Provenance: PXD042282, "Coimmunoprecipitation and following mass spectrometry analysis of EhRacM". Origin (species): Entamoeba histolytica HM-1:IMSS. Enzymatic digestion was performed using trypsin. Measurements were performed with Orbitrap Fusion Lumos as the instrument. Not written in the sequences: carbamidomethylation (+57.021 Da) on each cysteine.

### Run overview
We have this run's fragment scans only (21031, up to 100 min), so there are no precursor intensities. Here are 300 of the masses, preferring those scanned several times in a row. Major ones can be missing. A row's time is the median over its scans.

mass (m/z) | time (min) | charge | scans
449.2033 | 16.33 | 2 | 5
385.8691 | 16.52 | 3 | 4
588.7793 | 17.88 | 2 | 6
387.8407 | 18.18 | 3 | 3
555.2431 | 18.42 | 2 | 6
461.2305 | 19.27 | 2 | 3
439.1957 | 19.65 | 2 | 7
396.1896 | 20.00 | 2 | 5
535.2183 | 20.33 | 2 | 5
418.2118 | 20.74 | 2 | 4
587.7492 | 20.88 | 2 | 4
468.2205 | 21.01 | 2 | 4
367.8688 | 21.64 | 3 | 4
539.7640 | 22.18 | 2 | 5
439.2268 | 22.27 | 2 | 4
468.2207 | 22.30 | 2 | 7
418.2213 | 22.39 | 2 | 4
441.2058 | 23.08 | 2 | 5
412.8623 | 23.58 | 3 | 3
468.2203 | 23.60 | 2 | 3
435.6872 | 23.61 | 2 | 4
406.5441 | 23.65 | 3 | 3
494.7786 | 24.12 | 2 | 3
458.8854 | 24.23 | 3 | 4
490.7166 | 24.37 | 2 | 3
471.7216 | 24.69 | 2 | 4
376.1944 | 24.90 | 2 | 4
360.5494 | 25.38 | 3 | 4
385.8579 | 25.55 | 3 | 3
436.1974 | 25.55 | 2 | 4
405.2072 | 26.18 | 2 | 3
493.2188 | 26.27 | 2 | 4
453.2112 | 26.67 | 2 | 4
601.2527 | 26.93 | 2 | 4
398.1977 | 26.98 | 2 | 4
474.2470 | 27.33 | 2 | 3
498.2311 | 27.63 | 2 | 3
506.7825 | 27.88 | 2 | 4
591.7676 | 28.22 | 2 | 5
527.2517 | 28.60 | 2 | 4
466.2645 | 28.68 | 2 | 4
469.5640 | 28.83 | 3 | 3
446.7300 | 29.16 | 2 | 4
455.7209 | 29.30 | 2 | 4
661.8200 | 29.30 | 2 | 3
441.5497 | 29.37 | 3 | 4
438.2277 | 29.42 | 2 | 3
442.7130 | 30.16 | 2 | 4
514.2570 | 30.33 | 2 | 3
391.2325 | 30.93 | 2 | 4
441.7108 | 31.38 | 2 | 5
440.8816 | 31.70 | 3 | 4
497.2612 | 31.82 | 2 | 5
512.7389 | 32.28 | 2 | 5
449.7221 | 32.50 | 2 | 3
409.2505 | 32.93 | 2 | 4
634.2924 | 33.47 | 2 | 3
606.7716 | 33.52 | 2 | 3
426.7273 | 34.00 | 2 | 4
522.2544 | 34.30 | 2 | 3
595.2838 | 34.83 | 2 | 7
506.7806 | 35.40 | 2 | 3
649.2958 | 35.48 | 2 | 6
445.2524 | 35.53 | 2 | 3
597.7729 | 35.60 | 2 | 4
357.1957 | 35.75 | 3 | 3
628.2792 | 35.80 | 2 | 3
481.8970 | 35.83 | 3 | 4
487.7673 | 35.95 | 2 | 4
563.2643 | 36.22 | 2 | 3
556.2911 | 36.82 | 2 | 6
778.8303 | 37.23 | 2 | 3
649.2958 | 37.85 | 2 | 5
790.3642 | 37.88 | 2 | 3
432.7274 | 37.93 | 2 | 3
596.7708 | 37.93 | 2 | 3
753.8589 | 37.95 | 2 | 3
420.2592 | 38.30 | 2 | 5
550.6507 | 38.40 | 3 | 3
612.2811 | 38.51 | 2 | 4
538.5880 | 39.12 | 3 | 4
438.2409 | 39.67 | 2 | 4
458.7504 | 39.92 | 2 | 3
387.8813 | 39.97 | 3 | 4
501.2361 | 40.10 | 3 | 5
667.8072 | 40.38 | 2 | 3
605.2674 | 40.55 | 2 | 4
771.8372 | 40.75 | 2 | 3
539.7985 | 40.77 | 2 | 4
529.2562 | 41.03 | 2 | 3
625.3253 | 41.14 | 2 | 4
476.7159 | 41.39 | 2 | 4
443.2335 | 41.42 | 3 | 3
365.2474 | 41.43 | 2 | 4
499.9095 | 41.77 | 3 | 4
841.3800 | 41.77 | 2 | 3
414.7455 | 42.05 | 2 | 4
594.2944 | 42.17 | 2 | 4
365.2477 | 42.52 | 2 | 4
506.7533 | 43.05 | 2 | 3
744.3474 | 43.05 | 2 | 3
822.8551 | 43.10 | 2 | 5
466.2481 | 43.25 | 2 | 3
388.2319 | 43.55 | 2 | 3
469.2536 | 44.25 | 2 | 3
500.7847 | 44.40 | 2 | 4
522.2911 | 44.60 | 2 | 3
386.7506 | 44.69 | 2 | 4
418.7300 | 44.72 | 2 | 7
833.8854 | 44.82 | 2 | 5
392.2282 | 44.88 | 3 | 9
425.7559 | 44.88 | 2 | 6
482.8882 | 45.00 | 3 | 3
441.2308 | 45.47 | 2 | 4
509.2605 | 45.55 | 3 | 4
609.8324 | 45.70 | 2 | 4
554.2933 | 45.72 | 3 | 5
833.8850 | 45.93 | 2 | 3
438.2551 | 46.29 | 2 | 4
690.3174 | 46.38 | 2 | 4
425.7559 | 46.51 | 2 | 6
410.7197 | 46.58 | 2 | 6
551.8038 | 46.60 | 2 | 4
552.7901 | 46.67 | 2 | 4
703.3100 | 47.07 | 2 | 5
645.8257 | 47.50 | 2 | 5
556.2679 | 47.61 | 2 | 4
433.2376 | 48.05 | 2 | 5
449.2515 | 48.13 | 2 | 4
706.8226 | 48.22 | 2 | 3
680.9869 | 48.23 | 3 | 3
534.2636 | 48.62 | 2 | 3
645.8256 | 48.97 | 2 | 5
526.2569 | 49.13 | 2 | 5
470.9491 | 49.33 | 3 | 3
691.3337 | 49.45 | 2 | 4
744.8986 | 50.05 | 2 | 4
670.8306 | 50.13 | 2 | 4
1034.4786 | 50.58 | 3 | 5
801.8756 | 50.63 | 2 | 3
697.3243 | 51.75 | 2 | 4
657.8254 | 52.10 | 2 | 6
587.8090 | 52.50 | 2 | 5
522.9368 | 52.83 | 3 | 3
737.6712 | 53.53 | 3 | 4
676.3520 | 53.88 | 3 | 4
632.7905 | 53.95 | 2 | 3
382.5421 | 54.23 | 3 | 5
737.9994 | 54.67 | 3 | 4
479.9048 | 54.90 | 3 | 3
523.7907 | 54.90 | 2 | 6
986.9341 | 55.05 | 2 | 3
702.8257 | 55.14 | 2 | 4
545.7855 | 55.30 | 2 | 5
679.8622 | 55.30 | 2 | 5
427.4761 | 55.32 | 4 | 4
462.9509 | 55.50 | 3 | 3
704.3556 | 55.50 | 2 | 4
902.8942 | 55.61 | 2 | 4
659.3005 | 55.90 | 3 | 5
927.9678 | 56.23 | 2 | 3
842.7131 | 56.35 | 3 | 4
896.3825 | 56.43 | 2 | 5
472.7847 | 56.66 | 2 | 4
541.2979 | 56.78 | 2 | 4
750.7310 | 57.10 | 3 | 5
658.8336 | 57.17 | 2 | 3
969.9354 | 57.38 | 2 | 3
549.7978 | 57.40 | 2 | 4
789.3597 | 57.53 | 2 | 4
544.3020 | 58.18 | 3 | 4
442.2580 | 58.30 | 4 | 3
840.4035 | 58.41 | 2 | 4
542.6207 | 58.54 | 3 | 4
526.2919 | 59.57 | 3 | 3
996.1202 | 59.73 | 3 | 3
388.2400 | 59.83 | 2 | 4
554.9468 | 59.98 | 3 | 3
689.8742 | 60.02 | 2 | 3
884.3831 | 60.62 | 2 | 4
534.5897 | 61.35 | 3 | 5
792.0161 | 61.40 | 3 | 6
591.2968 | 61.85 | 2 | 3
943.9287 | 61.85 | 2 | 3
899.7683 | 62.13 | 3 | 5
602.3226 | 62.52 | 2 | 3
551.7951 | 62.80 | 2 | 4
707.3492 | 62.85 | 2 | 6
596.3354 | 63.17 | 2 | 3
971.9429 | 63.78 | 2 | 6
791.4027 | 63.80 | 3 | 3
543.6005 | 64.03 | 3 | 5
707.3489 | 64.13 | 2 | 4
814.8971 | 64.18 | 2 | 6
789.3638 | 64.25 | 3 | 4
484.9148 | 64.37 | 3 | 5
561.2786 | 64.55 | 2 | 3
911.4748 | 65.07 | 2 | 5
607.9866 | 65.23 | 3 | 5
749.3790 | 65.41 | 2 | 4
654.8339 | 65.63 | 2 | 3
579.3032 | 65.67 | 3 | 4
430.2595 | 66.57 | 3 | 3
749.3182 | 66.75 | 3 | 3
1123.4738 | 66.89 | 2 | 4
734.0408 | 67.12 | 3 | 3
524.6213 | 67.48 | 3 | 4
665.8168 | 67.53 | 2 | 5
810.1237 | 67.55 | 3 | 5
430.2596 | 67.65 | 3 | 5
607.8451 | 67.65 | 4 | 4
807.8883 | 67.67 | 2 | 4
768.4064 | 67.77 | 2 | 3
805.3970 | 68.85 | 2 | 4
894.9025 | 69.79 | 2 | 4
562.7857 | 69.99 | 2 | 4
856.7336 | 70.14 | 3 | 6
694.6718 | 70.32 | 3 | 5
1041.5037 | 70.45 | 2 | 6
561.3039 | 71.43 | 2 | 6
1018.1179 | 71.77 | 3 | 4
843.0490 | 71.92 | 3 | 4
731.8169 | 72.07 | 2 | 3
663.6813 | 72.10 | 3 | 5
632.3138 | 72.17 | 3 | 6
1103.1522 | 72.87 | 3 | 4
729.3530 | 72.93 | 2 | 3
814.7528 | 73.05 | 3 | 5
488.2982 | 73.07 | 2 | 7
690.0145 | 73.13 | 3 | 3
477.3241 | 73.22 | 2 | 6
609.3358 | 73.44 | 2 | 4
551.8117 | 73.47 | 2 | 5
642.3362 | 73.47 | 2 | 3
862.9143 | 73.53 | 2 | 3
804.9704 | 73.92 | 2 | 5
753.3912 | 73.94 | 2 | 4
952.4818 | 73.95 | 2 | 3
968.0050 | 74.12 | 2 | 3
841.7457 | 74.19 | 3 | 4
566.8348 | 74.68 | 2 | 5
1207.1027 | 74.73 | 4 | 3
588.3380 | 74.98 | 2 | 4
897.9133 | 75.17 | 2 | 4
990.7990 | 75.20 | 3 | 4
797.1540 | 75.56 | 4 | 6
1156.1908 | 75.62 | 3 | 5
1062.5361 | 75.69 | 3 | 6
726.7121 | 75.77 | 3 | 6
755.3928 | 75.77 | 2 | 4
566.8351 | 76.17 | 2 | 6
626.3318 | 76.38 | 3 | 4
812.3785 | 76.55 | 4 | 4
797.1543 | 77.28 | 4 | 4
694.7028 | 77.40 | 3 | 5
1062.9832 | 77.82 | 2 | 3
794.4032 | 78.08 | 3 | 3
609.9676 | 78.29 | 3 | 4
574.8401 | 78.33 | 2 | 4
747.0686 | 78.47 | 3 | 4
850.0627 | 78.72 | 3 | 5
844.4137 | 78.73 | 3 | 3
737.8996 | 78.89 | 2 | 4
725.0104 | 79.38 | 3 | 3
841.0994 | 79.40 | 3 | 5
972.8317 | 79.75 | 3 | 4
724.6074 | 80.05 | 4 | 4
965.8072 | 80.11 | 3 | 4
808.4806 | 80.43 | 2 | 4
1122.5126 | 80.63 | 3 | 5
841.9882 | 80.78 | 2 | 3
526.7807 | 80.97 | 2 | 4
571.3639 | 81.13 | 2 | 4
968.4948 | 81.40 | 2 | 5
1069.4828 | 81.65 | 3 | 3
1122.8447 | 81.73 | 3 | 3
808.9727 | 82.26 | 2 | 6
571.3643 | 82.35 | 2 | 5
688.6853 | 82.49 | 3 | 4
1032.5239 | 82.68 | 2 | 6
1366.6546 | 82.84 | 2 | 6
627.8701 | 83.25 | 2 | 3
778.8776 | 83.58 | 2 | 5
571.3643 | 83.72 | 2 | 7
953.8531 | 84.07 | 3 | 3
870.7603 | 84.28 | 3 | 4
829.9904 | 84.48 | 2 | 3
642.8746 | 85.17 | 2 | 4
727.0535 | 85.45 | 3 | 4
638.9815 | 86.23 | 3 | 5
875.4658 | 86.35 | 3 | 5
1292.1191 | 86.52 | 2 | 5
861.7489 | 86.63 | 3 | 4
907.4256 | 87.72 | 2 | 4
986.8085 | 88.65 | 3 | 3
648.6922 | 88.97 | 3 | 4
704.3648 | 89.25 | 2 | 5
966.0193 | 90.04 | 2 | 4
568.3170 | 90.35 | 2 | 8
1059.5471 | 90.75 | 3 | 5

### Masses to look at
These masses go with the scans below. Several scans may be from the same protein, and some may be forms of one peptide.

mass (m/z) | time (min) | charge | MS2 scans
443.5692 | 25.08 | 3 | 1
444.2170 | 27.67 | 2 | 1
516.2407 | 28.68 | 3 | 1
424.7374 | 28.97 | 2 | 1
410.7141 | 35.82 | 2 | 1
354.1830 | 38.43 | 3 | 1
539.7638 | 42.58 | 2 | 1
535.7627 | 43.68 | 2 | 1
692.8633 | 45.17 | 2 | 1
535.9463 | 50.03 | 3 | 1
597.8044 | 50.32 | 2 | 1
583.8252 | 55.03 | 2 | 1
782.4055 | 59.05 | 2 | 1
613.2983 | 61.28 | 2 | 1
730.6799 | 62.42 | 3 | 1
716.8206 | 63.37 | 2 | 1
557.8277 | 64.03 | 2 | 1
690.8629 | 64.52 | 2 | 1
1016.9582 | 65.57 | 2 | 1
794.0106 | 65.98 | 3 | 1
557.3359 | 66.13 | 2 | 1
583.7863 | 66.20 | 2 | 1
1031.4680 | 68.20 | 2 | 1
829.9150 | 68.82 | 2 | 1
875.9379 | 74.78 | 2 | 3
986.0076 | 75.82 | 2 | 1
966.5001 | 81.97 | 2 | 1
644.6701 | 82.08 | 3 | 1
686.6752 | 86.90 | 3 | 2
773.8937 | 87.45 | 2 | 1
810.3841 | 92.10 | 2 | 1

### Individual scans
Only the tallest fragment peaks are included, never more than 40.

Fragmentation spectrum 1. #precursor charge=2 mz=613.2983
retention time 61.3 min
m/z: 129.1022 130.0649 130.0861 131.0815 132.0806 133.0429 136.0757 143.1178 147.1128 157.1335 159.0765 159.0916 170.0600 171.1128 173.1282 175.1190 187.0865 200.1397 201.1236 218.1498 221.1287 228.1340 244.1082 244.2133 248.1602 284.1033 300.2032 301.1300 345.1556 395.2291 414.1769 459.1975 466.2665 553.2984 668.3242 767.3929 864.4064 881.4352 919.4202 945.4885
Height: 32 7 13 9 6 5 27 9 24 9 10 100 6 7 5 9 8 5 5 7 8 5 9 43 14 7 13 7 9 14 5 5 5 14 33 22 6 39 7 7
Fragment assignments:
m/z 147.1128: y1
m/z 248.1602: y2
m/z 395.2291: y3
m/z 466.2665: y4
m/z 553.2984: y5
m/z 668.3242: y6
m/z 767.3929: y7
m/z 881.4352: y8
m/z 159.0765: b2
m/z 345.1556: b3
m/z 459.1975: b4
m/z 129.1022: y1-H2O
m/z 130.0861: y1-NH3
m/z 864.4064: y8-NH3
m/z 131.0815: a2
m/z 244.1082: int. GW
m/z 301.1300: int. WN
m/z 159.0916: W immonium
Likeliest peptide: TGWNVDSAFTK - firm, 99%

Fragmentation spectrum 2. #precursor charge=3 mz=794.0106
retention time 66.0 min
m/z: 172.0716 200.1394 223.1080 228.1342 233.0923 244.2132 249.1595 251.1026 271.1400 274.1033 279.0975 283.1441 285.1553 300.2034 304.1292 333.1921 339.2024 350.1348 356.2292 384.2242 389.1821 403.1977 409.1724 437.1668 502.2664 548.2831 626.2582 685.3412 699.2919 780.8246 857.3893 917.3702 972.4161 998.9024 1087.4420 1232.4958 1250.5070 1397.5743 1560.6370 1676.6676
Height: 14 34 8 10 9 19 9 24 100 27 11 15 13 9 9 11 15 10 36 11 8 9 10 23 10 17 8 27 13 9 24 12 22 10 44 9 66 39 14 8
Fragment assignments:
m/z 333.1921: y2
m/z 548.2831: y5
m/z 685.3412: y6
m/z 857.3893: y8
m/z 972.4161: y9
m/z 1087.4420: y10
m/z 1250.5070: y11
m/z 1397.5743: y12
m/z 699.2919: y12(2+)
m/z 1560.6370: y13
m/z 780.8246: y13(2+)
m/z 917.3702: y16(2+)
m/z 998.9024: y17(2+)
m/z 271.1400: b3
m/z 384.2242: b4
m/z 1232.4958: y11-H2O
m/z 356.2292: a4
m/z 172.0716: int. GN
m/z 200.1394: int. NI-CO
m/z 223.1080: int. YS-CO
m/z 228.1342: int. NI
m/z 233.0923: int. YS-H2O
m/z 251.1026: int. YS
m/z 274.1033: int. SAN[+0.9840]
m/z 279.0975: int. N[+0.9840]Y
m/z 285.1553: int. GNI
m/z 350.1348: int. AN[+0.9840]Y
m/z 437.1668: int. YSAN[+0.9840]
Likeliest peptide: VGNIYSAN[+0.9840]YFYDDGDHSGAWK - good, 90%

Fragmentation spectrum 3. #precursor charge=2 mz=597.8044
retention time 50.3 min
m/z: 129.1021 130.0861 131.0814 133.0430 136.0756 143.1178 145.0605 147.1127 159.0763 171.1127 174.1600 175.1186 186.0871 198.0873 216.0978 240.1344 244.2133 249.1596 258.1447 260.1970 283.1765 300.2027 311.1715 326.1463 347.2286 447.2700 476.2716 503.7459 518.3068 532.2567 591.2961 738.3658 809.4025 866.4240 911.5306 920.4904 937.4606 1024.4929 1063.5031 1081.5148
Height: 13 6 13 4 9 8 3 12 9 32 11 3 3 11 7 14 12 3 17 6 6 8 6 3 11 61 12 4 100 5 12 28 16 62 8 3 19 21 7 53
Fragment assignments:
m/z 147.1127: y1
m/z 260.1970: y2
m/z 347.2286: y3
m/z 476.2716: y4
m/z 591.2961: y5
m/z 738.3658: y6
m/z 809.4025: y7
m/z 866.4240: y8
m/z 937.4606: y9
m/z 1024.4929: y10
m/z 1081.5148: y11
m/z 171.1127: b2
m/z 258.1447: b3
m/z 129.1021: y1-H2O
m/z 130.0861: y1-NH3
m/z 503.7459: y10-H2O(2+)
m/z 1063.5031: y11-H2O
m/z 532.2567: y11-H2O(2+)
m/z 240.1344: b3-H2O
m/z 311.1715: b4-H2O
m/z 143.1178: a2
m/z 131.0814: int. SA-CO
m/z 145.0605: int. GS
m/z 159.0763: int. SA
m/z 198.0873: int. GSA-H2O
m/z 216.0978: int. GSA
Likeliest peptide: IGSAGAFDESLK - firm, 99%

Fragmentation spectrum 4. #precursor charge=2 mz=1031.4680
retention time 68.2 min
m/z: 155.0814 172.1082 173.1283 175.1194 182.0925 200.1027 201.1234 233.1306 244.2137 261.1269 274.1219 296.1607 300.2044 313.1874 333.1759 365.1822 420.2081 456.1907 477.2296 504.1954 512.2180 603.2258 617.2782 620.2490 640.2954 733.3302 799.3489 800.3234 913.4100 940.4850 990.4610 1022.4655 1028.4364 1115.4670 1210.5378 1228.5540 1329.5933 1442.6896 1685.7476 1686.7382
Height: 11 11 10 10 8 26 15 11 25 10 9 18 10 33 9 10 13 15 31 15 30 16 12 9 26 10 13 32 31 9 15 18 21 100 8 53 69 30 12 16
Fragment assignments:
m/z 333.1759: y3
m/z 420.2081: y4
m/z 477.2296: y5
m/z 640.2954: y6
m/z 800.3234: y7
m/z 913.4100: y8
m/z 1028.4364: y9
m/z 1115.4670: y10
m/z 1228.5540: y11
m/z 1329.5933: y12
m/z 1442.6896: y13
m/z 200.1027: b2
m/z 313.1874: b3
m/z 620.2490: b5
m/z 733.3302: b6
m/z 1210.5378: y11-H2O
m/z 1685.7476: y15-CH4SO
m/z 182.0925: b2-H2O
m/z 296.1607: b3-NH3
m/z 456.1907: b4-NH3
m/z 603.2258: b5-NH3
m/z 172.1082: a2
m/z 1022.4655: precursor-H2O(2+)
m/z 173.1283: int. IS-CO
m/z 201.1234: int. IS
m/z 233.1306: int. M[+15.9949]L-CO
m/z 261.1269: int. M[+15.9949]L
m/z 274.1219: int. LC
m/z 1686.7382: y15-CH4SO+i
Likeliest peptide: QALCM[+15.9949]LTISDLCYGSGEK - firm, 99%

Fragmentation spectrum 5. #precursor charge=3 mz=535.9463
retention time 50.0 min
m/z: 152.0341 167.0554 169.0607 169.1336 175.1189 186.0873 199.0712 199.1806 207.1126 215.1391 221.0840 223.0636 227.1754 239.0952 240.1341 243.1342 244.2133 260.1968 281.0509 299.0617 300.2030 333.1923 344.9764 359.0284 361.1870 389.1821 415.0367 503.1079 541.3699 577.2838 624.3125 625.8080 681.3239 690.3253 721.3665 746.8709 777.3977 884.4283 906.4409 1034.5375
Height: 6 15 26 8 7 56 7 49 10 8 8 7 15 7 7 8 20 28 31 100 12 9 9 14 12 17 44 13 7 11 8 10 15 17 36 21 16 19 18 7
Fragment assignments:
m/z 260.1968: y2
m/z 577.2838: y5
m/z 777.3977: y7
m/z 906.4409: y8
m/z 1034.5375: y9
m/z 625.8080: y11(2+)
m/z 690.3253: y12(2+)
m/z 746.8709: y13(2+)
m/z 227.1754: b2
m/z 681.3239: y12-H2O(2+)
m/z 199.1806: a2
Likeliest peptide: ILESEKESLSDDLK - firm, 99%

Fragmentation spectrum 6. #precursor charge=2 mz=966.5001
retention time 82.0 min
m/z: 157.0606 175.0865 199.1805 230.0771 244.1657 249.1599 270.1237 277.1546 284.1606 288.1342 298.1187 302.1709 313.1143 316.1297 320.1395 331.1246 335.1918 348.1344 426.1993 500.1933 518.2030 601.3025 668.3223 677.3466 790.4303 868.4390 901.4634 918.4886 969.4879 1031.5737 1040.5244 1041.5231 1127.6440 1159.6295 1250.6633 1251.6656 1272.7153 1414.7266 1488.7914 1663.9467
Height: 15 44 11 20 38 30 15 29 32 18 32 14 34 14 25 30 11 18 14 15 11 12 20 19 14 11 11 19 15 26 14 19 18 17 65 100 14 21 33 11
Fragment assignments:
m/z 335.1918: y3
m/z 677.3466: y6
m/z 790.4303: y7
m/z 918.4886: y8
m/z 1031.5737: y9
m/z 1159.6295: y10
m/z 1272.7153: y11
m/z 1488.7914: y13
m/z 230.0771: b2
m/z 331.1246: b3
m/z 901.4634: y8-NH3
m/z 313.1143: b3-H2O
m/z 426.1993: b4-H2O
m/z 284.1606: int. TIS-H2O
m/z 302.1709: int. TIS
Likeliest peptide: DNTISELQIQINDLTSK - firm, 99%

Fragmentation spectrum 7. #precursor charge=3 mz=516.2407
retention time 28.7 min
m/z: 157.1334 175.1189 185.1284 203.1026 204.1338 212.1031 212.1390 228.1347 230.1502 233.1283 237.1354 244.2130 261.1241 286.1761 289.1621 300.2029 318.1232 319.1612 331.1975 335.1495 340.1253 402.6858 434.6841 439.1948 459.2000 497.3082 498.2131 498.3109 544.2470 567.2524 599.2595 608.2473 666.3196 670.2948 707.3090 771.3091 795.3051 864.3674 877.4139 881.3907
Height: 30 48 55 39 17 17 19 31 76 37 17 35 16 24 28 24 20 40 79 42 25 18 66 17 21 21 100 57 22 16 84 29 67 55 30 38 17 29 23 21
Fragment assignments:
m/z 175.1189: y1
m/z 335.1495: y2
m/z 498.2131: y3
m/z 599.2595: y4
m/z 670.2948: y5
m/z 881.3907: y7
m/z 228.1347: b2
m/z 666.3196: b6
m/z 877.4139: b8
m/z 318.1232: y2-NH3
m/z 864.3674: y7-NH3
m/z 340.1253: int. HSD
m/z 439.1948: int. VHSD
Likeliest peptide: VQVHSDPNATYCR - firm, 99%

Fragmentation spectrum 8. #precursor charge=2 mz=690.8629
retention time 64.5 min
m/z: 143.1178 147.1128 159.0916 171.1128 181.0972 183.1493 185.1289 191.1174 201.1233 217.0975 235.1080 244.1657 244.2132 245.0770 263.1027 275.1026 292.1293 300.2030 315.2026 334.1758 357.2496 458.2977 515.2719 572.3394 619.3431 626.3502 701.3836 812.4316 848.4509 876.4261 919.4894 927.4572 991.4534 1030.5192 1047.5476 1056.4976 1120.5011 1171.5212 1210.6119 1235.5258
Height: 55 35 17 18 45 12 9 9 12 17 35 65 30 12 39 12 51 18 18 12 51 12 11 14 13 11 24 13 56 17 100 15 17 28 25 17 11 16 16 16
Fragment assignments:
m/z 147.1128: y1
m/z 357.2496: y3
m/z 458.2977: y4
m/z 572.3394: y5
m/z 701.3836: y6
m/z 848.4509: y7
m/z 919.4894: y8
m/z 1047.5476: y9
m/z 1210.6119: y10
m/z 171.1128: b2
m/z 334.1758: b3
m/z 1030.5192: y9-NH3
m/z 515.2719: y9-H2O(2+)
m/z 143.1178: a2
m/z 292.1293: int. YQ
Likeliest peptide: GIYQAFENTPIK - firm, 99%
Probable co-eluting peptide: FDEDWDM[+15.9949]LAPK, 2+, precursor 691.80. Ions: y2 244.1657, b2 263.1027, y3 315.2026, y7 876.4261, y8 991.4534, y9 1120.5011, y10 1235.5258

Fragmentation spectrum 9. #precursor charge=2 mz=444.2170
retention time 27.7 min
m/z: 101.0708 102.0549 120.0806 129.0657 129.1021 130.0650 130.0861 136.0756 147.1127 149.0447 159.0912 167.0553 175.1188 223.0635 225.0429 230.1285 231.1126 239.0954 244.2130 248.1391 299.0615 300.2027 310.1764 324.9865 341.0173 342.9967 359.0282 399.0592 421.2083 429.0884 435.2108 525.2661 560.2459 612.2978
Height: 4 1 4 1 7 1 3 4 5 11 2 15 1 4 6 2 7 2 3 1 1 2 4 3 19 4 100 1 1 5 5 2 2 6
Fragment assignments:
m/z 147.1127: y1
m/z 310.1764: y2
m/z 525.2661: y4
m/z 612.2978: y5
m/z 129.1021: y1-H2O
m/z 130.0861: y1-NH3
m/z 421.2083: y3-NH3
m/z 560.2459: b5-H2O
m/z 101.0708: a1
m/z 248.1391: a2
m/z 435.2108: precursor-H2O(2+)
m/z 120.0806: F immonium
m/z 136.0756: Y immonium
Likeliest peptide: QFSSQYK - firm, 99%

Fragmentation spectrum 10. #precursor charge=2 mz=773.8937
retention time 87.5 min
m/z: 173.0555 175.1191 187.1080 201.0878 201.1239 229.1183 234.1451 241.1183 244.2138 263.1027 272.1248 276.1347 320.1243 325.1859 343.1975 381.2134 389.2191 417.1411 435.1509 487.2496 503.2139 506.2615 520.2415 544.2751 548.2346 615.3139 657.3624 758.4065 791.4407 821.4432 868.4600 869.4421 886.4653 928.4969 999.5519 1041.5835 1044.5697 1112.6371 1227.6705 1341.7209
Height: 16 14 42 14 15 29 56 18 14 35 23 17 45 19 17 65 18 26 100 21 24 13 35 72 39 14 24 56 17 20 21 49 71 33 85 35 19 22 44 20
Fragment assignments:
m/z 234.1451: y2
m/z 381.2134: y3
m/z 544.2751: y4
m/z 657.3624: y5
m/z 758.4065: y6
m/z 886.4653: y7
m/z 999.5519: y8
m/z 1112.6371: y9
m/z 1227.6705: y10
m/z 173.0555: b2
m/z 320.1243: b3
m/z 435.1509: b4
m/z 548.2346: b5
m/z 868.4600: y7-H2O
m/z 869.4421: y7-NH3
m/z 417.1411: b4-H2O
m/z 520.2415: a5
m/z 201.1239: int. DL-CO
m/z 229.1183: int. DL
m/z 263.1027: int. FD
m/z 325.1859: int. IQT-H2O
m/z 343.1975: int. IQT
m/z 506.2615: int. QTLY
Likeliest peptide: DGFDLIQTLYFSK - firm, 99%

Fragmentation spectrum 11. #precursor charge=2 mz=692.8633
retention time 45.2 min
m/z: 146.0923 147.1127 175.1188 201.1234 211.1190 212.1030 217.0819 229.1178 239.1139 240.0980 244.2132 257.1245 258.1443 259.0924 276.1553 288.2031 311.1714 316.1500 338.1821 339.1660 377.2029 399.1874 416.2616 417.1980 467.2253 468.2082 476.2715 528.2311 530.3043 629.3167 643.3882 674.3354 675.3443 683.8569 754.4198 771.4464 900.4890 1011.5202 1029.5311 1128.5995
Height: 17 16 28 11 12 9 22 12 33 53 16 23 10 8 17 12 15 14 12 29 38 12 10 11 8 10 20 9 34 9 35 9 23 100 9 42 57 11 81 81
Fragment assignments:
m/z 175.1188: y1
m/z 288.2031: y2
m/z 416.2616: y3
m/z 530.3043: y4
m/z 643.3882: y5
m/z 771.4464: y6
m/z 900.4890: y7
m/z 1029.5311: y8
m/z 1128.5995: y9
m/z 257.1245: b2
m/z 754.4198: y6-NH3
m/z 1011.5202: y8-H2O
m/z 239.1139: b2-H2O
m/z 240.0980: b2-NH3
m/z 338.1821: b3-H2O
m/z 339.1660: b3-NH3
m/z 467.2253: b4-H2O
m/z 468.2082: b4-NH3
m/z 683.8569: precursor-H2O(2+)
m/z 201.1234: int. VE-CO
m/z 229.1178: int. VE
m/z 259.0924: int. EE
Likeliest peptide: QQVEEQLNQIR - firm, 99%

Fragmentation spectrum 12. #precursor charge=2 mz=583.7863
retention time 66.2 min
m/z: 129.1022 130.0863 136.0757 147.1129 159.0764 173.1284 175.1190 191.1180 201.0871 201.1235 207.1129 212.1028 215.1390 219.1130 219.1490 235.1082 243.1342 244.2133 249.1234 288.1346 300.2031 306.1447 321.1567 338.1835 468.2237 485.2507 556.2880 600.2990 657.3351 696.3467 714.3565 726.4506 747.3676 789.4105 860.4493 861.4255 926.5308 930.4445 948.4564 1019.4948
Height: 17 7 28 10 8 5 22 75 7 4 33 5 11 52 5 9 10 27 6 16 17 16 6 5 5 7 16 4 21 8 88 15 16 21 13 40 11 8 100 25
Fragment assignments:
m/z 175.1190: y1
m/z 338.1835: y2
m/z 485.2507: y3
m/z 556.2880: y4
m/z 657.3351: y5
m/z 714.3565: y6
m/z 861.4255: y7
m/z 948.4564: y8
m/z 1019.4948: y9
m/z 219.1130: b2
m/z 306.1447: b3
m/z 321.1567: y2-NH3
m/z 468.2237: y3-NH3
m/z 696.3467: y6-H2O
m/z 930.4445: y8-H2O
m/z 288.1346: b3-H2O
m/z 191.1180: a2
m/z 159.0764: int. AS
m/z 207.1129: int. SF-CO
m/z 235.1082: int. SF
m/z 136.0757: Y immonium
Likeliest peptide: FASFGTAFYR - firm, 99%

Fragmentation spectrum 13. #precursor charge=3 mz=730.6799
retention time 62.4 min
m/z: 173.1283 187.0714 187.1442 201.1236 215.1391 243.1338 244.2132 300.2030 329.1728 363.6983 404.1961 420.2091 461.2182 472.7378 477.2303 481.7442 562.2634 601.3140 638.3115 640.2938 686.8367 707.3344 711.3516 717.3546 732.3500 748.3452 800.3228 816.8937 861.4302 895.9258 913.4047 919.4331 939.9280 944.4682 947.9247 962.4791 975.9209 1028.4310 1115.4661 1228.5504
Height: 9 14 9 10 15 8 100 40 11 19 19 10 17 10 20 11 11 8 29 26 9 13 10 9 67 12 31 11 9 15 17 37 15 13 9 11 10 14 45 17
Relative to scan 4, the neutral mass is about 128.10 Da heavier. Recurring here: that scan's y4, y5, y6, y7, y8, y9, y10 and y11. Moved by the same mass: that scan's b5 to 748.3452 (b6 here), b6 to 861.4302 (b7 here).
Fragment assignments:
m/z 420.2091: y4
m/z 477.2303: y5
m/z 640.2938: y6
m/z 800.3228: y7
m/z 913.4047: y8
m/z 1028.4310: y9
m/z 1115.4661: y10
m/z 1228.5504: y11
m/z 601.3140: b5
m/z 748.3452: b6
m/z 861.4302: b7
m/z 962.4791: b8
m/z 481.7442: b8(2+)
m/z 944.4682: b8-H2O
m/z 472.7378: b8-H2O(2+)
m/z 300.2030: a3
Likeliest peptide: KQALCM[+15.9949]LTISDLCYGSGEK - firm, 99%

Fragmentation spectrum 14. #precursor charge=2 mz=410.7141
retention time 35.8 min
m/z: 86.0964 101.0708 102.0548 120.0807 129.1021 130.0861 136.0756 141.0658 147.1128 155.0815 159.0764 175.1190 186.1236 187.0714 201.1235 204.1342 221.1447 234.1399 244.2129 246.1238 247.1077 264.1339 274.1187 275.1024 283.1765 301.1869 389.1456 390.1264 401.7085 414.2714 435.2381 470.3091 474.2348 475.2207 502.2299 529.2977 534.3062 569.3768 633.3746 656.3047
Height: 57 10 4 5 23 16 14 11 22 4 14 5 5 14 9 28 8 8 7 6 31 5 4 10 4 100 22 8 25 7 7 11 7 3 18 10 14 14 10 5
Fragment assignments:
m/z 147.1128: y1
m/z 204.1342: y2
m/z 301.1869: y3
m/z 414.2714: y4
m/z 529.2977: y5
m/z 129.1021: y1-H2O
m/z 130.0861: y1-NH3
m/z 186.1236: y2-H2O
m/z 283.1765: y3-H2O
m/z 274.1187: b2-H2O
m/z 275.1024: b2-NH3
m/z 389.1456: b3-H2O
m/z 390.1264: b3-NH3
m/z 502.2299: b4-H2O
m/z 656.3047: b6-H2O
m/z 101.0708: a1
m/z 264.1339: a2
m/z 401.7085: precursor-H2O(2+)
m/z 155.0815: int. PG
m/z 86.0964: L/I immonium
m/z 136.0756: Y immonium
Likeliest peptide: QYDIPGK - firm, 99%

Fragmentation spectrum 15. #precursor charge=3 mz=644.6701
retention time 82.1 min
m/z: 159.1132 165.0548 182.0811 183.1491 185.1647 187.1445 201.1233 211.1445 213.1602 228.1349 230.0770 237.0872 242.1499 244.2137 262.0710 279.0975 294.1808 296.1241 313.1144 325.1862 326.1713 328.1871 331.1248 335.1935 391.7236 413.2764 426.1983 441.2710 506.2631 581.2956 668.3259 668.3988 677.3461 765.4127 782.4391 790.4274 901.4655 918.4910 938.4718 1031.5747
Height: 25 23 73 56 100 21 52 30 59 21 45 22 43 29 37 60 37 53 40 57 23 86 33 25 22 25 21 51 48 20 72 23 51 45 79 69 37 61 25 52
Same neutral mass as scan 6, at another charge and at about the same time. The peaks in common include scan 6's b2, b3, y3, y6, y7, y8 and y9.
Fragment assignments:
m/z 335.1935: y3
m/z 677.3461: y6
m/z 790.4274: y7
m/z 918.4910: y8
m/z 1031.5747: y9
m/z 230.0770: b2
m/z 331.1248: b3
m/z 901.4655: y8-NH3
m/z 313.1144: b3-H2O
m/z 426.1983: b4-H2O
Likeliest peptide: DNTISELQIQINDLTSK - good, 90%

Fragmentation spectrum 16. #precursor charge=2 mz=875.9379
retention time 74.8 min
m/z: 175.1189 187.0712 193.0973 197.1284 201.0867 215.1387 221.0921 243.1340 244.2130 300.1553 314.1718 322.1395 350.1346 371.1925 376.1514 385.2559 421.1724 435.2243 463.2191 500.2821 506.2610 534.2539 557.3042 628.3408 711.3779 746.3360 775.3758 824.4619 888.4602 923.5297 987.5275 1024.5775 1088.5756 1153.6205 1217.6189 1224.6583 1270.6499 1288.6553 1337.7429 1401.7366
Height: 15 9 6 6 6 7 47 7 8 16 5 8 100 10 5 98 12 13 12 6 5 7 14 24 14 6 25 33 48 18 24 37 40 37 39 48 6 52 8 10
Fragment assignments:
m/z 175.1189: y1
m/z 385.2559: y3
m/z 500.2821: y4
m/z 557.3042: y5
m/z 628.3408: y6
m/z 775.3758: y7
m/z 888.4602: y8
m/z 987.5275: y9
m/z 1088.5756: y10
m/z 1217.6189: y11
m/z 1288.6553: y12
m/z 1401.7366: y13
m/z 221.0921: b2
m/z 350.1346: b3
m/z 463.2191: b4
m/z 534.2539: b5
m/z 711.3779: y7-CH4SO
m/z 824.4619: y8-CH4SO
m/z 923.5297: y9-CH4SO
m/z 1024.5775: y10-CH4SO
m/z 1153.6205: y11-CH4SO
m/z 1224.6583: y12-CH4SO
m/z 1270.6499: y12-H2O
m/z 1337.7429: y13-CH4SO
m/z 746.3360: b7-H2O
m/z 193.0973: a2
m/z 322.1395: a3
m/z 435.2243: a4
m/z 506.2610: a5
m/z 187.0712: int. GE
m/z 201.0867: int. AE
m/z 215.1387: int. EI-CO
m/z 243.1340: int. EI
m/z 300.1553: int. GEI
m/z 314.1718: int. EIA
m/z 371.1925: int. GEIA
Likeliest peptide: YGEIAETVLM[+15.9949]AGDPLR - firm, 99%

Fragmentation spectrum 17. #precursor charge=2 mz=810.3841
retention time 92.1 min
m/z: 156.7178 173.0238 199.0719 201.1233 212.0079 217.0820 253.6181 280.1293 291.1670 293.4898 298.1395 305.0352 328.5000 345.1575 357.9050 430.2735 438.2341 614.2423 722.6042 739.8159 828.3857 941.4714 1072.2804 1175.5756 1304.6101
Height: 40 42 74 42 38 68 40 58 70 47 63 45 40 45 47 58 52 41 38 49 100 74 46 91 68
Fragment assignments:
m/z 291.1670: y3
m/z 438.2341: y4
m/z 828.3857: y7
m/z 941.4714: y8
m/z 1175.5756: y10
m/z 1304.6101: y11
m/z 217.0820: b2
m/z 199.0719: b2-H2O
m/z 298.1395: b3-H2O
Likeliest peptide: ESVESFIENFFSGK - firm, 99%

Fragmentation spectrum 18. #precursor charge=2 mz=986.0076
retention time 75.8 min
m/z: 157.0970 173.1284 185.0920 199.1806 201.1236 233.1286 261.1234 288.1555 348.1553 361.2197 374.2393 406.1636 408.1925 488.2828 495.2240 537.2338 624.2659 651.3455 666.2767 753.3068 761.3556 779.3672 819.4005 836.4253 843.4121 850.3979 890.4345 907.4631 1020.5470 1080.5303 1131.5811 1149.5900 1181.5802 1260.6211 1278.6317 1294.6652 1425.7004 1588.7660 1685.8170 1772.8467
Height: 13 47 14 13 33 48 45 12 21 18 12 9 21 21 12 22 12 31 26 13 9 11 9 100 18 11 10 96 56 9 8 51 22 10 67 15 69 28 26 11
Fragment assignments:
m/z 361.2197: y3
m/z 1080.5303: y9
m/z 1181.5802: y10
m/z 1294.6652: y11
m/z 199.1806: a2
Likeliest peptide: LLADTYLTDVVQYN[+0.9840]SVR - fair, 65%

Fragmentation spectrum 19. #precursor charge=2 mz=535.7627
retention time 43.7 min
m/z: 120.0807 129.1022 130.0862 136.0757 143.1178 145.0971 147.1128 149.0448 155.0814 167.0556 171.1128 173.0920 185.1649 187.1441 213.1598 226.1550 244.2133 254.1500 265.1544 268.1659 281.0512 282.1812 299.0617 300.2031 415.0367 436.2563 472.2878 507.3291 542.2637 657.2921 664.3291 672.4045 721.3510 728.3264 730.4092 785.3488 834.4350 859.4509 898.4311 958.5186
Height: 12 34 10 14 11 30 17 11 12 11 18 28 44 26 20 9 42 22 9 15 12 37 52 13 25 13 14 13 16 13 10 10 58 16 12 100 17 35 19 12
Fragment assignments:
m/z 147.1128: y1
m/z 542.2637: y4
m/z 657.2921: y5
m/z 728.3264: y6
m/z 785.3488: y7
m/z 898.4311: y8
m/z 173.0920: b2
m/z 129.1022: y1-H2O
m/z 130.0862: y1-NH3
m/z 664.3291: y6-CH4SO
m/z 721.3510: y7-CH4SO
m/z 834.4350: y8-CH4SO
m/z 155.0814: b2-H2O
m/z 268.1659: b3-H2O
m/z 145.0971: a2
m/z 120.0807: F immonium
Likeliest peptide: ATIGADFM[+15.9949]TK - firm, 99%

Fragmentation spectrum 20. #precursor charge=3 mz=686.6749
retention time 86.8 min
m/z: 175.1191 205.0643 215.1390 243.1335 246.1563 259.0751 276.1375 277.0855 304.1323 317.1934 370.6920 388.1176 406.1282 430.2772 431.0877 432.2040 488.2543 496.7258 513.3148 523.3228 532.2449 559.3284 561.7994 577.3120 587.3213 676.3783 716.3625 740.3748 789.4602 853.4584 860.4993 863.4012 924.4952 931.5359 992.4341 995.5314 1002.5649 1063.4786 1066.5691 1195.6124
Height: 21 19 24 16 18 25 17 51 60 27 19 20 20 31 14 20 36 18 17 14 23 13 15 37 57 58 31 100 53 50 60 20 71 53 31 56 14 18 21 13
Fragment assignments:
m/z 175.1191: y1
m/z 246.1563: y2
m/z 317.1934: y3
m/z 430.2772: y4
m/z 577.3120: y5
m/z 740.3748: y6
m/z 370.6920: y6(2+)
m/z 853.4584: y7
m/z 924.4952: y8
m/z 995.5314: y9
m/z 1066.5691: y10
m/z 1195.6124: y11
m/z 863.4012: b8
m/z 992.4341: b9
m/z 1063.4786: b10
m/z 513.3148: y5-CH4SO
m/z 676.3783: y6-CH4SO
m/z 789.4602: y7-CH4SO
m/z 860.4993: y8-CH4SO
m/z 931.5359: y9-CH4SO
m/z 1002.5649: y10-CH4SO
Likeliest peptide: MGVLAVEM[+31.9898]EAAALYM[+15.9949]IAAR - tentative, 60%; or M[+31.9898]GVLAVEMEAAALYM[+15.9949]IAAR - speculative, 25%

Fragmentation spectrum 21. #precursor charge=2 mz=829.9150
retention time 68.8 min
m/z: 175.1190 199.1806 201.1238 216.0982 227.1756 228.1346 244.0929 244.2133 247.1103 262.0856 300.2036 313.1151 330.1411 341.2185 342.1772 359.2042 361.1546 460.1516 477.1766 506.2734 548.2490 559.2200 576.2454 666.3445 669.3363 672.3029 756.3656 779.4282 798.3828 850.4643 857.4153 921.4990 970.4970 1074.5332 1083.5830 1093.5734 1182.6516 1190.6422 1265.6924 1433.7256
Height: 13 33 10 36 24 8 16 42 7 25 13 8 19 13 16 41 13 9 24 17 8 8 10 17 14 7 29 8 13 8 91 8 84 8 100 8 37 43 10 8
Fragment assignments:
m/z 175.1190: y1
m/z 359.2042: y3
m/z 506.2734: y4
m/z 669.3363: y5
m/z 756.3656: y6
m/z 857.4153: y7
m/z 970.4970: y8
m/z 1083.5830: y9
m/z 1182.6516: y10
m/z 216.0982: b2
m/z 330.1411: b3
m/z 477.1766: b4
m/z 576.2454: b5
m/z 342.1772: y3-NH3
m/z 1265.6924: y11-CH4SO
m/z 313.1151: b3-NH3
m/z 460.1516: b4-NH3
m/z 559.2200: b5-NH3
m/z 672.3029: b6-NH3
m/z 548.2490: a5
m/z 199.1806: int. LI-CO
m/z 227.1756: int. LI
m/z 247.1103: int. M[+15.9949]V
m/z 262.0856: int. NM[+15.9949]
m/z 361.1546: int. NM[+15.9949]V
Likeliest peptide: TNNM[+15.9949]VLITSYFPSR - firm, 99%

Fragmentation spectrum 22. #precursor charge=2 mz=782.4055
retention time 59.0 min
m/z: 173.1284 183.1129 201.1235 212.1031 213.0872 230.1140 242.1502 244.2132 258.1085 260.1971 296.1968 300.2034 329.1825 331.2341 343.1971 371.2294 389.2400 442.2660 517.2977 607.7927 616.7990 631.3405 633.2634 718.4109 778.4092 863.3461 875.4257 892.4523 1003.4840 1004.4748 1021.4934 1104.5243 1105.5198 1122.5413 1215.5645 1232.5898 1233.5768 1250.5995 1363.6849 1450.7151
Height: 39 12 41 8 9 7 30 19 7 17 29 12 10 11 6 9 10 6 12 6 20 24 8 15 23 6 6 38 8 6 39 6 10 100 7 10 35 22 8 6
Fragment assignments:
m/z 260.1971: y2
m/z 389.2400: y3
m/z 517.2977: y4
m/z 631.3405: y5
m/z 778.4092: y6
m/z 892.4523: y7
m/z 1021.4934: y8
m/z 1122.5413: y9
m/z 1250.5995: y10
m/z 1363.6849: y11
m/z 1450.7151: y12
m/z 201.1235: b2
m/z 442.2660: b4
m/z 371.2294: y3-H2O
m/z 875.4257: y7-NH3
m/z 1003.4840: y8-H2O
m/z 1004.4748: y8-NH3
m/z 1104.5243: y9-H2O
m/z 1105.5198: y9-NH3
m/z 1232.5898: y10-H2O
m/z 1233.5768: y10-NH3
m/z 616.7990: y10-H2O(2+)
m/z 183.1129: b2-H2O
m/z 296.1968: b3-H2O
m/z 173.1284: a2
m/z 212.1031: int. QT-H2O
m/z 230.1140: int. QT
m/z 242.1502: int. LQ
m/z 258.1085: int. QE
m/z 329.1825: int. SLQ
m/z 343.1971: int. LQT
Likeliest peptide: LSLQTENFNQEIK - firm, 99%

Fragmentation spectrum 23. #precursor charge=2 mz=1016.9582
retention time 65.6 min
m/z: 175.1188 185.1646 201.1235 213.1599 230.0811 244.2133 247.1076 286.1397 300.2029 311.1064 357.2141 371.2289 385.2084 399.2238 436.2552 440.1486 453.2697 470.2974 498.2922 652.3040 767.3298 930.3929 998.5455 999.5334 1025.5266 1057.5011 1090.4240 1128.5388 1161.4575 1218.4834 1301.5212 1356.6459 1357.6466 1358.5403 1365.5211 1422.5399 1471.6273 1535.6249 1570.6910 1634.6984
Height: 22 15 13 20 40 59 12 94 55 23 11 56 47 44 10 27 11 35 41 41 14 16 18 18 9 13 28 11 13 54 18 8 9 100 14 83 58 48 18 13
Fragment assignments:
m/z 175.1188: y1
m/z 652.3040: y5
m/z 767.3298: y6
m/z 930.3929: y7
m/z 1090.4240: y8
m/z 1161.4575: y9
m/z 1218.4834: y10
m/z 1365.5211: y11
m/z 1422.5399: y12
m/z 1535.6249: y13
m/z 1634.6984: y14
m/z 286.1397: b3
m/z 399.2238: b4
m/z 498.2922: b5
m/z 1301.5212: y11-CH4SO
m/z 1358.5403: y12-CH4SO
m/z 1471.6273: y13-CH4SO
m/z 1570.6910: y14-CH4SO
m/z 371.2289: a4
m/z 470.2974: a5
m/z 185.1646: int. IV-CO
m/z 213.1599: int. IV
m/z 385.2084: int. GDIV
Likeliest peptide: LGDIVIGM[+15.9949]GACYDSNFER - firm, 99%

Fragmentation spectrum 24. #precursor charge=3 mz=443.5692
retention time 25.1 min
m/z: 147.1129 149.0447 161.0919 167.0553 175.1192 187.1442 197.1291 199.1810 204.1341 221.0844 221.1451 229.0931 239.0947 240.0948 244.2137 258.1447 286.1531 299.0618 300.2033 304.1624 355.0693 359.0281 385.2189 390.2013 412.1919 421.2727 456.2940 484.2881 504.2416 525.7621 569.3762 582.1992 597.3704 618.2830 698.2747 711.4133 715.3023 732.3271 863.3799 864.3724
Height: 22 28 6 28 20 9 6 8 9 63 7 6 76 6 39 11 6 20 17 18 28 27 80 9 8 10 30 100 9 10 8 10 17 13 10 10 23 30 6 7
Fragment assignments:
m/z 147.1129: y1
m/z 390.2013: y3
m/z 504.2416: y4
m/z 618.2830: y5
m/z 732.3271: y6
m/z 385.2189: b3
m/z 484.2881: b4
m/z 597.3704: b5
m/z 711.4133: b6
m/z 258.1447: y2-H2O
m/z 715.3023: y6-NH3
m/z 456.2940: a4
m/z 569.3762: a5
Likeliest peptide: RVEVLNNNNEK - firm, 99%

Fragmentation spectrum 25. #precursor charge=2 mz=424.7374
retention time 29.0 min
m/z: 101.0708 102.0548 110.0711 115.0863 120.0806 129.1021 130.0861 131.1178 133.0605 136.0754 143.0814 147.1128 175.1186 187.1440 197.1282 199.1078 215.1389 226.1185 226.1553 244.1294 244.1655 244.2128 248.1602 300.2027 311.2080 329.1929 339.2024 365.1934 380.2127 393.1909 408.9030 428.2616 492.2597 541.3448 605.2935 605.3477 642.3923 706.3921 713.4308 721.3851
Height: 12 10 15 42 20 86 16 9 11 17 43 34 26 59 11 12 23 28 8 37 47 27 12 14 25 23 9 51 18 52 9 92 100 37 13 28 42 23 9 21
Fragment assignments:
m/z 175.1186: y1
m/z 393.1909: y3
m/z 492.2597: y4
m/z 605.3477: y5
m/z 706.3921: y6
m/z 143.0814: b2
m/z 244.1294: b3
m/z 329.1929: y3-CH4SO
m/z 428.2616: y4-CH4SO
m/z 541.3448: y5-CH4SO
m/z 642.3923: y6-CH4SO
m/z 713.4308: y7-CH4SO
m/z 380.2127: y7-H2O(2+)
m/z 226.1185: b3-H2O
m/z 339.2024: b4-H2O
m/z 115.0863: a2
Likeliest peptide: AATLVAM[+15.9949]R - firm, 99%

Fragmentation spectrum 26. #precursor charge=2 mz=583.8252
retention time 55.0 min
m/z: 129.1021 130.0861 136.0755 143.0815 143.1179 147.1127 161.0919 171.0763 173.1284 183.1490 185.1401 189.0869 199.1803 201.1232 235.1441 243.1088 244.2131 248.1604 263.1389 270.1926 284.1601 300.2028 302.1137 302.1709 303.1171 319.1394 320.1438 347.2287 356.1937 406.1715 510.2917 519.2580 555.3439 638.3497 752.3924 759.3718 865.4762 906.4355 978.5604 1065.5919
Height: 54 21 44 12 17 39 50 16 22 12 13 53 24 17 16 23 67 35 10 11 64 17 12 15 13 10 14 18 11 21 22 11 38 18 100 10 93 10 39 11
Fragment assignments:
m/z 147.1127: y1
m/z 248.1604: y2
m/z 347.2287: y3
m/z 510.2917: y4
m/z 638.3497: y5
m/z 752.3924: y6
m/z 865.4762: y7
m/z 978.5604: y8
m/z 1065.5919: y9
m/z 189.0869: b2
m/z 302.1709: b3
m/z 129.1021: y1-H2O
m/z 130.0861: y1-NH3
m/z 171.0763: b2-H2O
m/z 284.1601: b3-H2O
m/z 161.0919: a2
m/z 173.1284: int. SL-CO
m/z 201.1232: int. SL
m/z 235.1441: int. YV-CO
m/z 243.1088: int. NQ
m/z 263.1389: int. YV
m/z 356.1937: int. LNQ
m/z 406.1715: int. NQY
m/z 519.2580: int. LNQY
m/z 136.0755: Y immonium
Likeliest peptide: TSLLNQYVTK - firm, 99%

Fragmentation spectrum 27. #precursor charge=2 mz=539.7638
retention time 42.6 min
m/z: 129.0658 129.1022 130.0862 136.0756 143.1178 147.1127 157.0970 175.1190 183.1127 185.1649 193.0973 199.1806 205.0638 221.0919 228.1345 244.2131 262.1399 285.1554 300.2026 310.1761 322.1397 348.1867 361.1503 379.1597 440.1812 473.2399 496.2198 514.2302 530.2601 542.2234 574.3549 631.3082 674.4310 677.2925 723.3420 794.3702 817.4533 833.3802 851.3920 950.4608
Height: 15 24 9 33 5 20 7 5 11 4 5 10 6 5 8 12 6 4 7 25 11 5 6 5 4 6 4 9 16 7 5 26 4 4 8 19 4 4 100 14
Fragment assignments:
m/z 147.1127: y1
m/z 310.1761: y2
m/z 473.2399: y3
m/z 530.2601: y4
m/z 631.3082: y5
m/z 794.3702: y6
m/z 851.3920: y7
m/z 950.4608: y8
m/z 129.0658: b2
m/z 228.1345: b3
m/z 285.1554: b4
m/z 129.1022: y1-H2O
m/z 130.0862: y1-NH3
m/z 833.3802: y7-H2O
m/z 157.0970: int. VG
m/z 193.0973: int. GY-CO
m/z 221.0919: int. GY
m/z 322.1397: int. GYT
m/z 379.1597: int. GYTG
m/z 136.0756: Y immonium
Likeliest peptide: GAVGYTGYYK - firm, 99%

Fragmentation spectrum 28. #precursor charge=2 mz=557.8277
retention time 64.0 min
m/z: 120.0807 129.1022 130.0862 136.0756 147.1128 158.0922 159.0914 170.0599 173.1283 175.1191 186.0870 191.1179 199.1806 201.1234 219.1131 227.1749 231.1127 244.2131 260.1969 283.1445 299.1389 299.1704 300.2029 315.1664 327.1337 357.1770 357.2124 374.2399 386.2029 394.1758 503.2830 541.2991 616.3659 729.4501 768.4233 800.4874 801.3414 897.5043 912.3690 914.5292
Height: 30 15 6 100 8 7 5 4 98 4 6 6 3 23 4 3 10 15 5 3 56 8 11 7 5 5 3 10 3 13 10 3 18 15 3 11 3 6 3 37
Fragment assignments:
m/z 147.1128: y1
m/z 260.1969: y2
m/z 374.2399: y3
m/z 503.2830: y4
m/z 616.3659: y5
m/z 729.4501: y6
m/z 800.4874: y7
m/z 914.5292: y8
m/z 201.1234: b2
m/z 315.1664: b3
m/z 386.2029: b4
m/z 129.1022: y1-H2O
m/z 130.0862: y1-NH3
m/z 357.2124: y3-NH3
m/z 897.5043: y8-NH3
m/z 173.1283: a2
m/z 158.0922: int. NA-CO
m/z 186.0870: int. NA
m/z 199.1806: int. LL-CO
m/z 227.1749: int. LL
m/z 299.1704: int. NAL
m/z 357.1770: int. LEN
Likeliest peptide: TVNALLENLK - firm, 99%

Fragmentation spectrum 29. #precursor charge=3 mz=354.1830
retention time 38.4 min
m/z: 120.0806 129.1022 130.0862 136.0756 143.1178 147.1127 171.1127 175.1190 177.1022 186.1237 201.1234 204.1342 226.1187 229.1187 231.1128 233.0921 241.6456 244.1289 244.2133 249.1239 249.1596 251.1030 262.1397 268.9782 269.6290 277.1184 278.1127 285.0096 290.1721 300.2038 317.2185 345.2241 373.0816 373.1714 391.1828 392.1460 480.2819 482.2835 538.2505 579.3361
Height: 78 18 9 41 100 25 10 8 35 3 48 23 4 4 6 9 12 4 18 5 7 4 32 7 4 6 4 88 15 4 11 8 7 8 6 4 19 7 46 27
Fragment assignments:
m/z 175.1190: y1
m/z 345.2241: y3
m/z 482.2835: y4
m/z 241.6456: y4(2+)
m/z 579.3361: y5
m/z 290.1721: y5(2+)
m/z 177.1022: a2
m/z 120.0806: F immonium
m/z 136.0756: Y immonium
Likeliest peptide: GFYNPHGIR - firm, 99%

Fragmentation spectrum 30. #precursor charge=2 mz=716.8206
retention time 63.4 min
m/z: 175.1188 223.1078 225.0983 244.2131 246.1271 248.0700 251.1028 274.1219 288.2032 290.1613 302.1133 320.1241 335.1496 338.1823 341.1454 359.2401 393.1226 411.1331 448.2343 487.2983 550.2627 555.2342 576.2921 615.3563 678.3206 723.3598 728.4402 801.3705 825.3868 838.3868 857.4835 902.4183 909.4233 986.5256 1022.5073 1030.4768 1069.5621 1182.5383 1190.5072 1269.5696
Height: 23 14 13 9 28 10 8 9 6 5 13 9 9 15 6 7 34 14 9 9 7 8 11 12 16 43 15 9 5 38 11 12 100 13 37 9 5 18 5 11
Fragment assignments:
m/z 175.1188: y1
m/z 335.1496: y2
m/z 448.2343: y3
m/z 576.2921: y4
m/z 723.3598: y5
m/z 838.3868: y6
m/z 909.4233: y7
m/z 1022.5073: y8
m/z 1182.5383: y9
m/z 1269.5696: y10
m/z 251.1028: b2
m/z 411.1331: b3
m/z 393.1226: b3-H2O
m/z 223.1078: a2
m/z 246.1271: int. CI-CO
m/z 248.0700: int. SC
m/z 274.1219: int. CI
Likeliest peptide: YSCIADFQLCR - firm, 99%
Probable co-eluting peptide: HSIPDQFSTM[+15.9949]EELQQALR, 3+, precursor 716.01. Ions: b2 225.0983, y2 288.2032, b3 338.1823, y3 359.2401, y4 487.2983, b5 550.2627, y5 615.3563, b6 678.3206, y6 728.4402, b7 825.3868, y7 857.4835, y8 986.5256

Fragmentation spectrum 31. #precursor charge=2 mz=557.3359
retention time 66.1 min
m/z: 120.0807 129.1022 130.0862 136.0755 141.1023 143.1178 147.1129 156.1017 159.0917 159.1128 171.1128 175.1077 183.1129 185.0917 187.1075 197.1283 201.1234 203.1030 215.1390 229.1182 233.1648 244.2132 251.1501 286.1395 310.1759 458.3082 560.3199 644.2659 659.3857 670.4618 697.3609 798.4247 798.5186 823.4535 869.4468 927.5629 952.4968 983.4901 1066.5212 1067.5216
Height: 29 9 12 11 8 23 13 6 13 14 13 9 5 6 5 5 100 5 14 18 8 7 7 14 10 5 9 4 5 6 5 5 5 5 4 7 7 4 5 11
Fragment assignments:
m/z 458.3082: y4
m/z 670.4618: y6
m/z 798.5186: y7
m/z 927.5629: y8
m/z 187.1075: b2
m/z 159.1128: a2
Likeliest peptide: SVEQIVAVIR - good, 85%
Probable co-eluting peptide: DLGLTTDEYVHLYK, 3+, precursor 556.29. Ions: y1 147.1129, b2 229.1182, b3 286.1395, y2 310.1759, y4 560.3199, y5 659.3857, y8 1066.5212

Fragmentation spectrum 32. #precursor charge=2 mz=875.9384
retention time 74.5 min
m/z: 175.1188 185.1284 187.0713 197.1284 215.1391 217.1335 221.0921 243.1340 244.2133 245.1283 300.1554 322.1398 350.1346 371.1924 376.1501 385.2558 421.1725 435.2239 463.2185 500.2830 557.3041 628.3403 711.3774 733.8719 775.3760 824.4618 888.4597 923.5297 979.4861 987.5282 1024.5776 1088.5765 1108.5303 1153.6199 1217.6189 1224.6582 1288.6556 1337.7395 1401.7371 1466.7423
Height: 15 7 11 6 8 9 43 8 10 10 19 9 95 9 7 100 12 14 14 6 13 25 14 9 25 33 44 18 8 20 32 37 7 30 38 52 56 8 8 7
Same precursor as scan 16 and at about the same time. Shared peaks include that scan's y6, y7, y8, y9, y10, y11, y12 and y13.
Fragment assignments:
m/z 175.1188: y1
m/z 385.2558: y3
m/z 500.2830: y4
m/z 557.3041: y5
m/z 628.3403: y6
m/z 775.3760: y7
m/z 888.4597: y8
m/z 987.5282: y9
m/z 1088.5765: y10
m/z 1217.6189: y11
m/z 1288.6556: y12
m/z 1401.7371: y13
m/z 221.0921: b2
m/z 350.1346: b3
m/z 463.2185: b4
m/z 711.3774: y7-CH4SO
m/z 824.4618: y8-CH4SO
m/z 923.5297: y9-CH4SO
m/z 1024.5776: y10-CH4SO
m/z 1153.6199: y11-CH4SO
m/z 1224.6582: y12-CH4SO
m/z 1337.7395: y13-CH4SO
m/z 322.1398: a3
m/z 435.2239: a4
m/z 185.1284: int. IA
m/z 187.0713: int. GE
m/z 215.1391: int. EI-CO
m/z 243.1340: int. EI
m/z 300.1554: int. GEI
m/z 371.1924: int. GEIA
Likeliest peptide: YGEIAETVLM[+15.9949]AGDPLR - firm, 99%

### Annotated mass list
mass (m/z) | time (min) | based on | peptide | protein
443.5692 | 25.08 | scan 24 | RVEVLNNNNEK | Uncharacterized protein (C4M318)
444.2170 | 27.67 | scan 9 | QFSSQYK | Ras-related protein Rab-7b (A0A8U0WPE3)
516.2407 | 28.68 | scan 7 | VQVHSDPNATYCR | Uncharacterized protein (C4M318)
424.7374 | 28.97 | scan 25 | AATLVAM[+15.9949]R | Ras-related protein Rab-7b (A0A8U0WPE3)
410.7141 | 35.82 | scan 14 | QYDIPGK | Purine nucleoside phosphorylase, putative (C4LXG4)
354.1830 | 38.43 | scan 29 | GFYNPHGIR | Uncharacterized protein (C4M318)
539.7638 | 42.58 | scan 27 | GAVGYTGYYK | Purine nucleoside phosphorylase, putative (C4LXG4)
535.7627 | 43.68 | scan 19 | ATIGADFM[+15.9949]TK | Ras-related protein Rab-7b (A0A8U0WPE3)
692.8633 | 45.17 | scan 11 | QQVEEQLNQIR | Uncharacterized protein (C4M318)
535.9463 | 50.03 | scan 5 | ILESEKESLSDDLK | Uncharacterized protein (C4M318)
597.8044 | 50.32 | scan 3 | IGSAGAFDESLK | Purine nucleoside phosphorylase, putative (C4LXG4)
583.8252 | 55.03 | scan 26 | TSLLNQYVTK | Ras-related protein Rab-7b (A0A8U0WPE3)
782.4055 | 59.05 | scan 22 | LSLQTENFNQEIK | Uncharacterized protein (C4M318)
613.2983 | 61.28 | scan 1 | TGWNVDSAFTK | Ras-related protein Rab-7b (A0A8U0WPE3)
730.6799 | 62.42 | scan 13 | KQALCM[+15.9949]LTISDLCYGSGEK | Purine nucleoside phosphorylase, putative (C4LXG4)
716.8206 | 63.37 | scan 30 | YSCIADFQLCR | Purine nucleoside phosphorylase, putative (C4LXG4)
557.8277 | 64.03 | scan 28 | TVNALLENLK | Uncharacterized protein (C4M318)
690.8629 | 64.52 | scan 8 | GIYQAFENTPIK | Thioredoxin domain-containing protein (C4M611)
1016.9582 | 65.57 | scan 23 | LGDIVIGM[+15.9949]GACYDSNFER | Purine nucleoside phosphorylase, putative (C4LXG4)
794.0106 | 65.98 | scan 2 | VGNIYSAN[+0.9840]YFYDDGDHSGAWK | Purine nucleoside phosphorylase, putative (C4LXG4)
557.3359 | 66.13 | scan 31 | SVEQIVAVIR | Thioredoxin domain-containing protein (C4M611)
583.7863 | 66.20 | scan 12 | FASFGTAFYR | Ras-related protein Rab-7b (A0A8U0WPE3)
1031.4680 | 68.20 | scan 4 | QALCM[+15.9949]LTISDLCYGSGEK | Purine nucleoside phosphorylase, putative (C4LXG4)
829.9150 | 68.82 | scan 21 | TNNM[+15.9949]VLITSYFPSR | Thioredoxin domain-containing protein (C4M611)
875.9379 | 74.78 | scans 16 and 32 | YGEIAETVLM[+15.9949]AGDPLR | Purine nucleoside phosphorylase, putative (C4LXG4)
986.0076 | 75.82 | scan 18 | LLADTYLTDVVQYN[+0.9840]SVR (uncertain) | Purine nucleoside phosphorylase, putative (C4LXG4), if the peptide is right
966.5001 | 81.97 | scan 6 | DNTISELQIQINDLTSK | Uncharacterized protein (C4M318)
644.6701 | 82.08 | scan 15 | DNTISELQIQINDLTSK | Uncharacterized protein (C4M318)
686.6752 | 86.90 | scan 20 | MGVLAVEM[+31.9898]EAAALYM[+15.9949]IAAR (site uncertain) | Purine nucleoside phosphorylase, putative (C4LXG4)
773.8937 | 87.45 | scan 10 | DGFDLIQTLYFSK | Uncharacterized protein (C4M318)
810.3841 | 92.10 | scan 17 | ESVESFIENFFSGK | Thioredoxin domain-containing protein (C4M611)

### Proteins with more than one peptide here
- Scans 1, 9, 12, 19, 25 and 26: 6 peptides of Ras-related protein Rab-7b (EHI_081330, A0A8U0WPE3). These scans cover residues 24-50, 72-81 and 161-179 of its 207 residues.
- Scans 2, 3, 4, 13, 14, 16, 20, 23, 27, 30 and 32: 10 peptides of Purine nucleoside phosphorylase, putative (EHI_130960, C4LXG4). These scans cover residues 14-29, 49-58, 93-140, 155-175, 177-195 and 198-216 of its 238 residues. Scan 18 may belong here too.
- Scans 5, 6, 7, 10, 11, 15, 22, 24, 28 and 29: 9 peptides of Uncharacterized protein (EHI_025310, C4M318). These scans cover residues 34-43, 248-261, 313-329, 336-346, 353-363, 381-393, 606-631 and 669-677 of its 690 residues.
- Scans 8, 17, 21 and 31: 4 peptides of Thioredoxin domain-containing protein (EHI_072060, C4M611). These scans cover residues 125-138, 299-312, 369-380 and 453-462 of its 495 residues.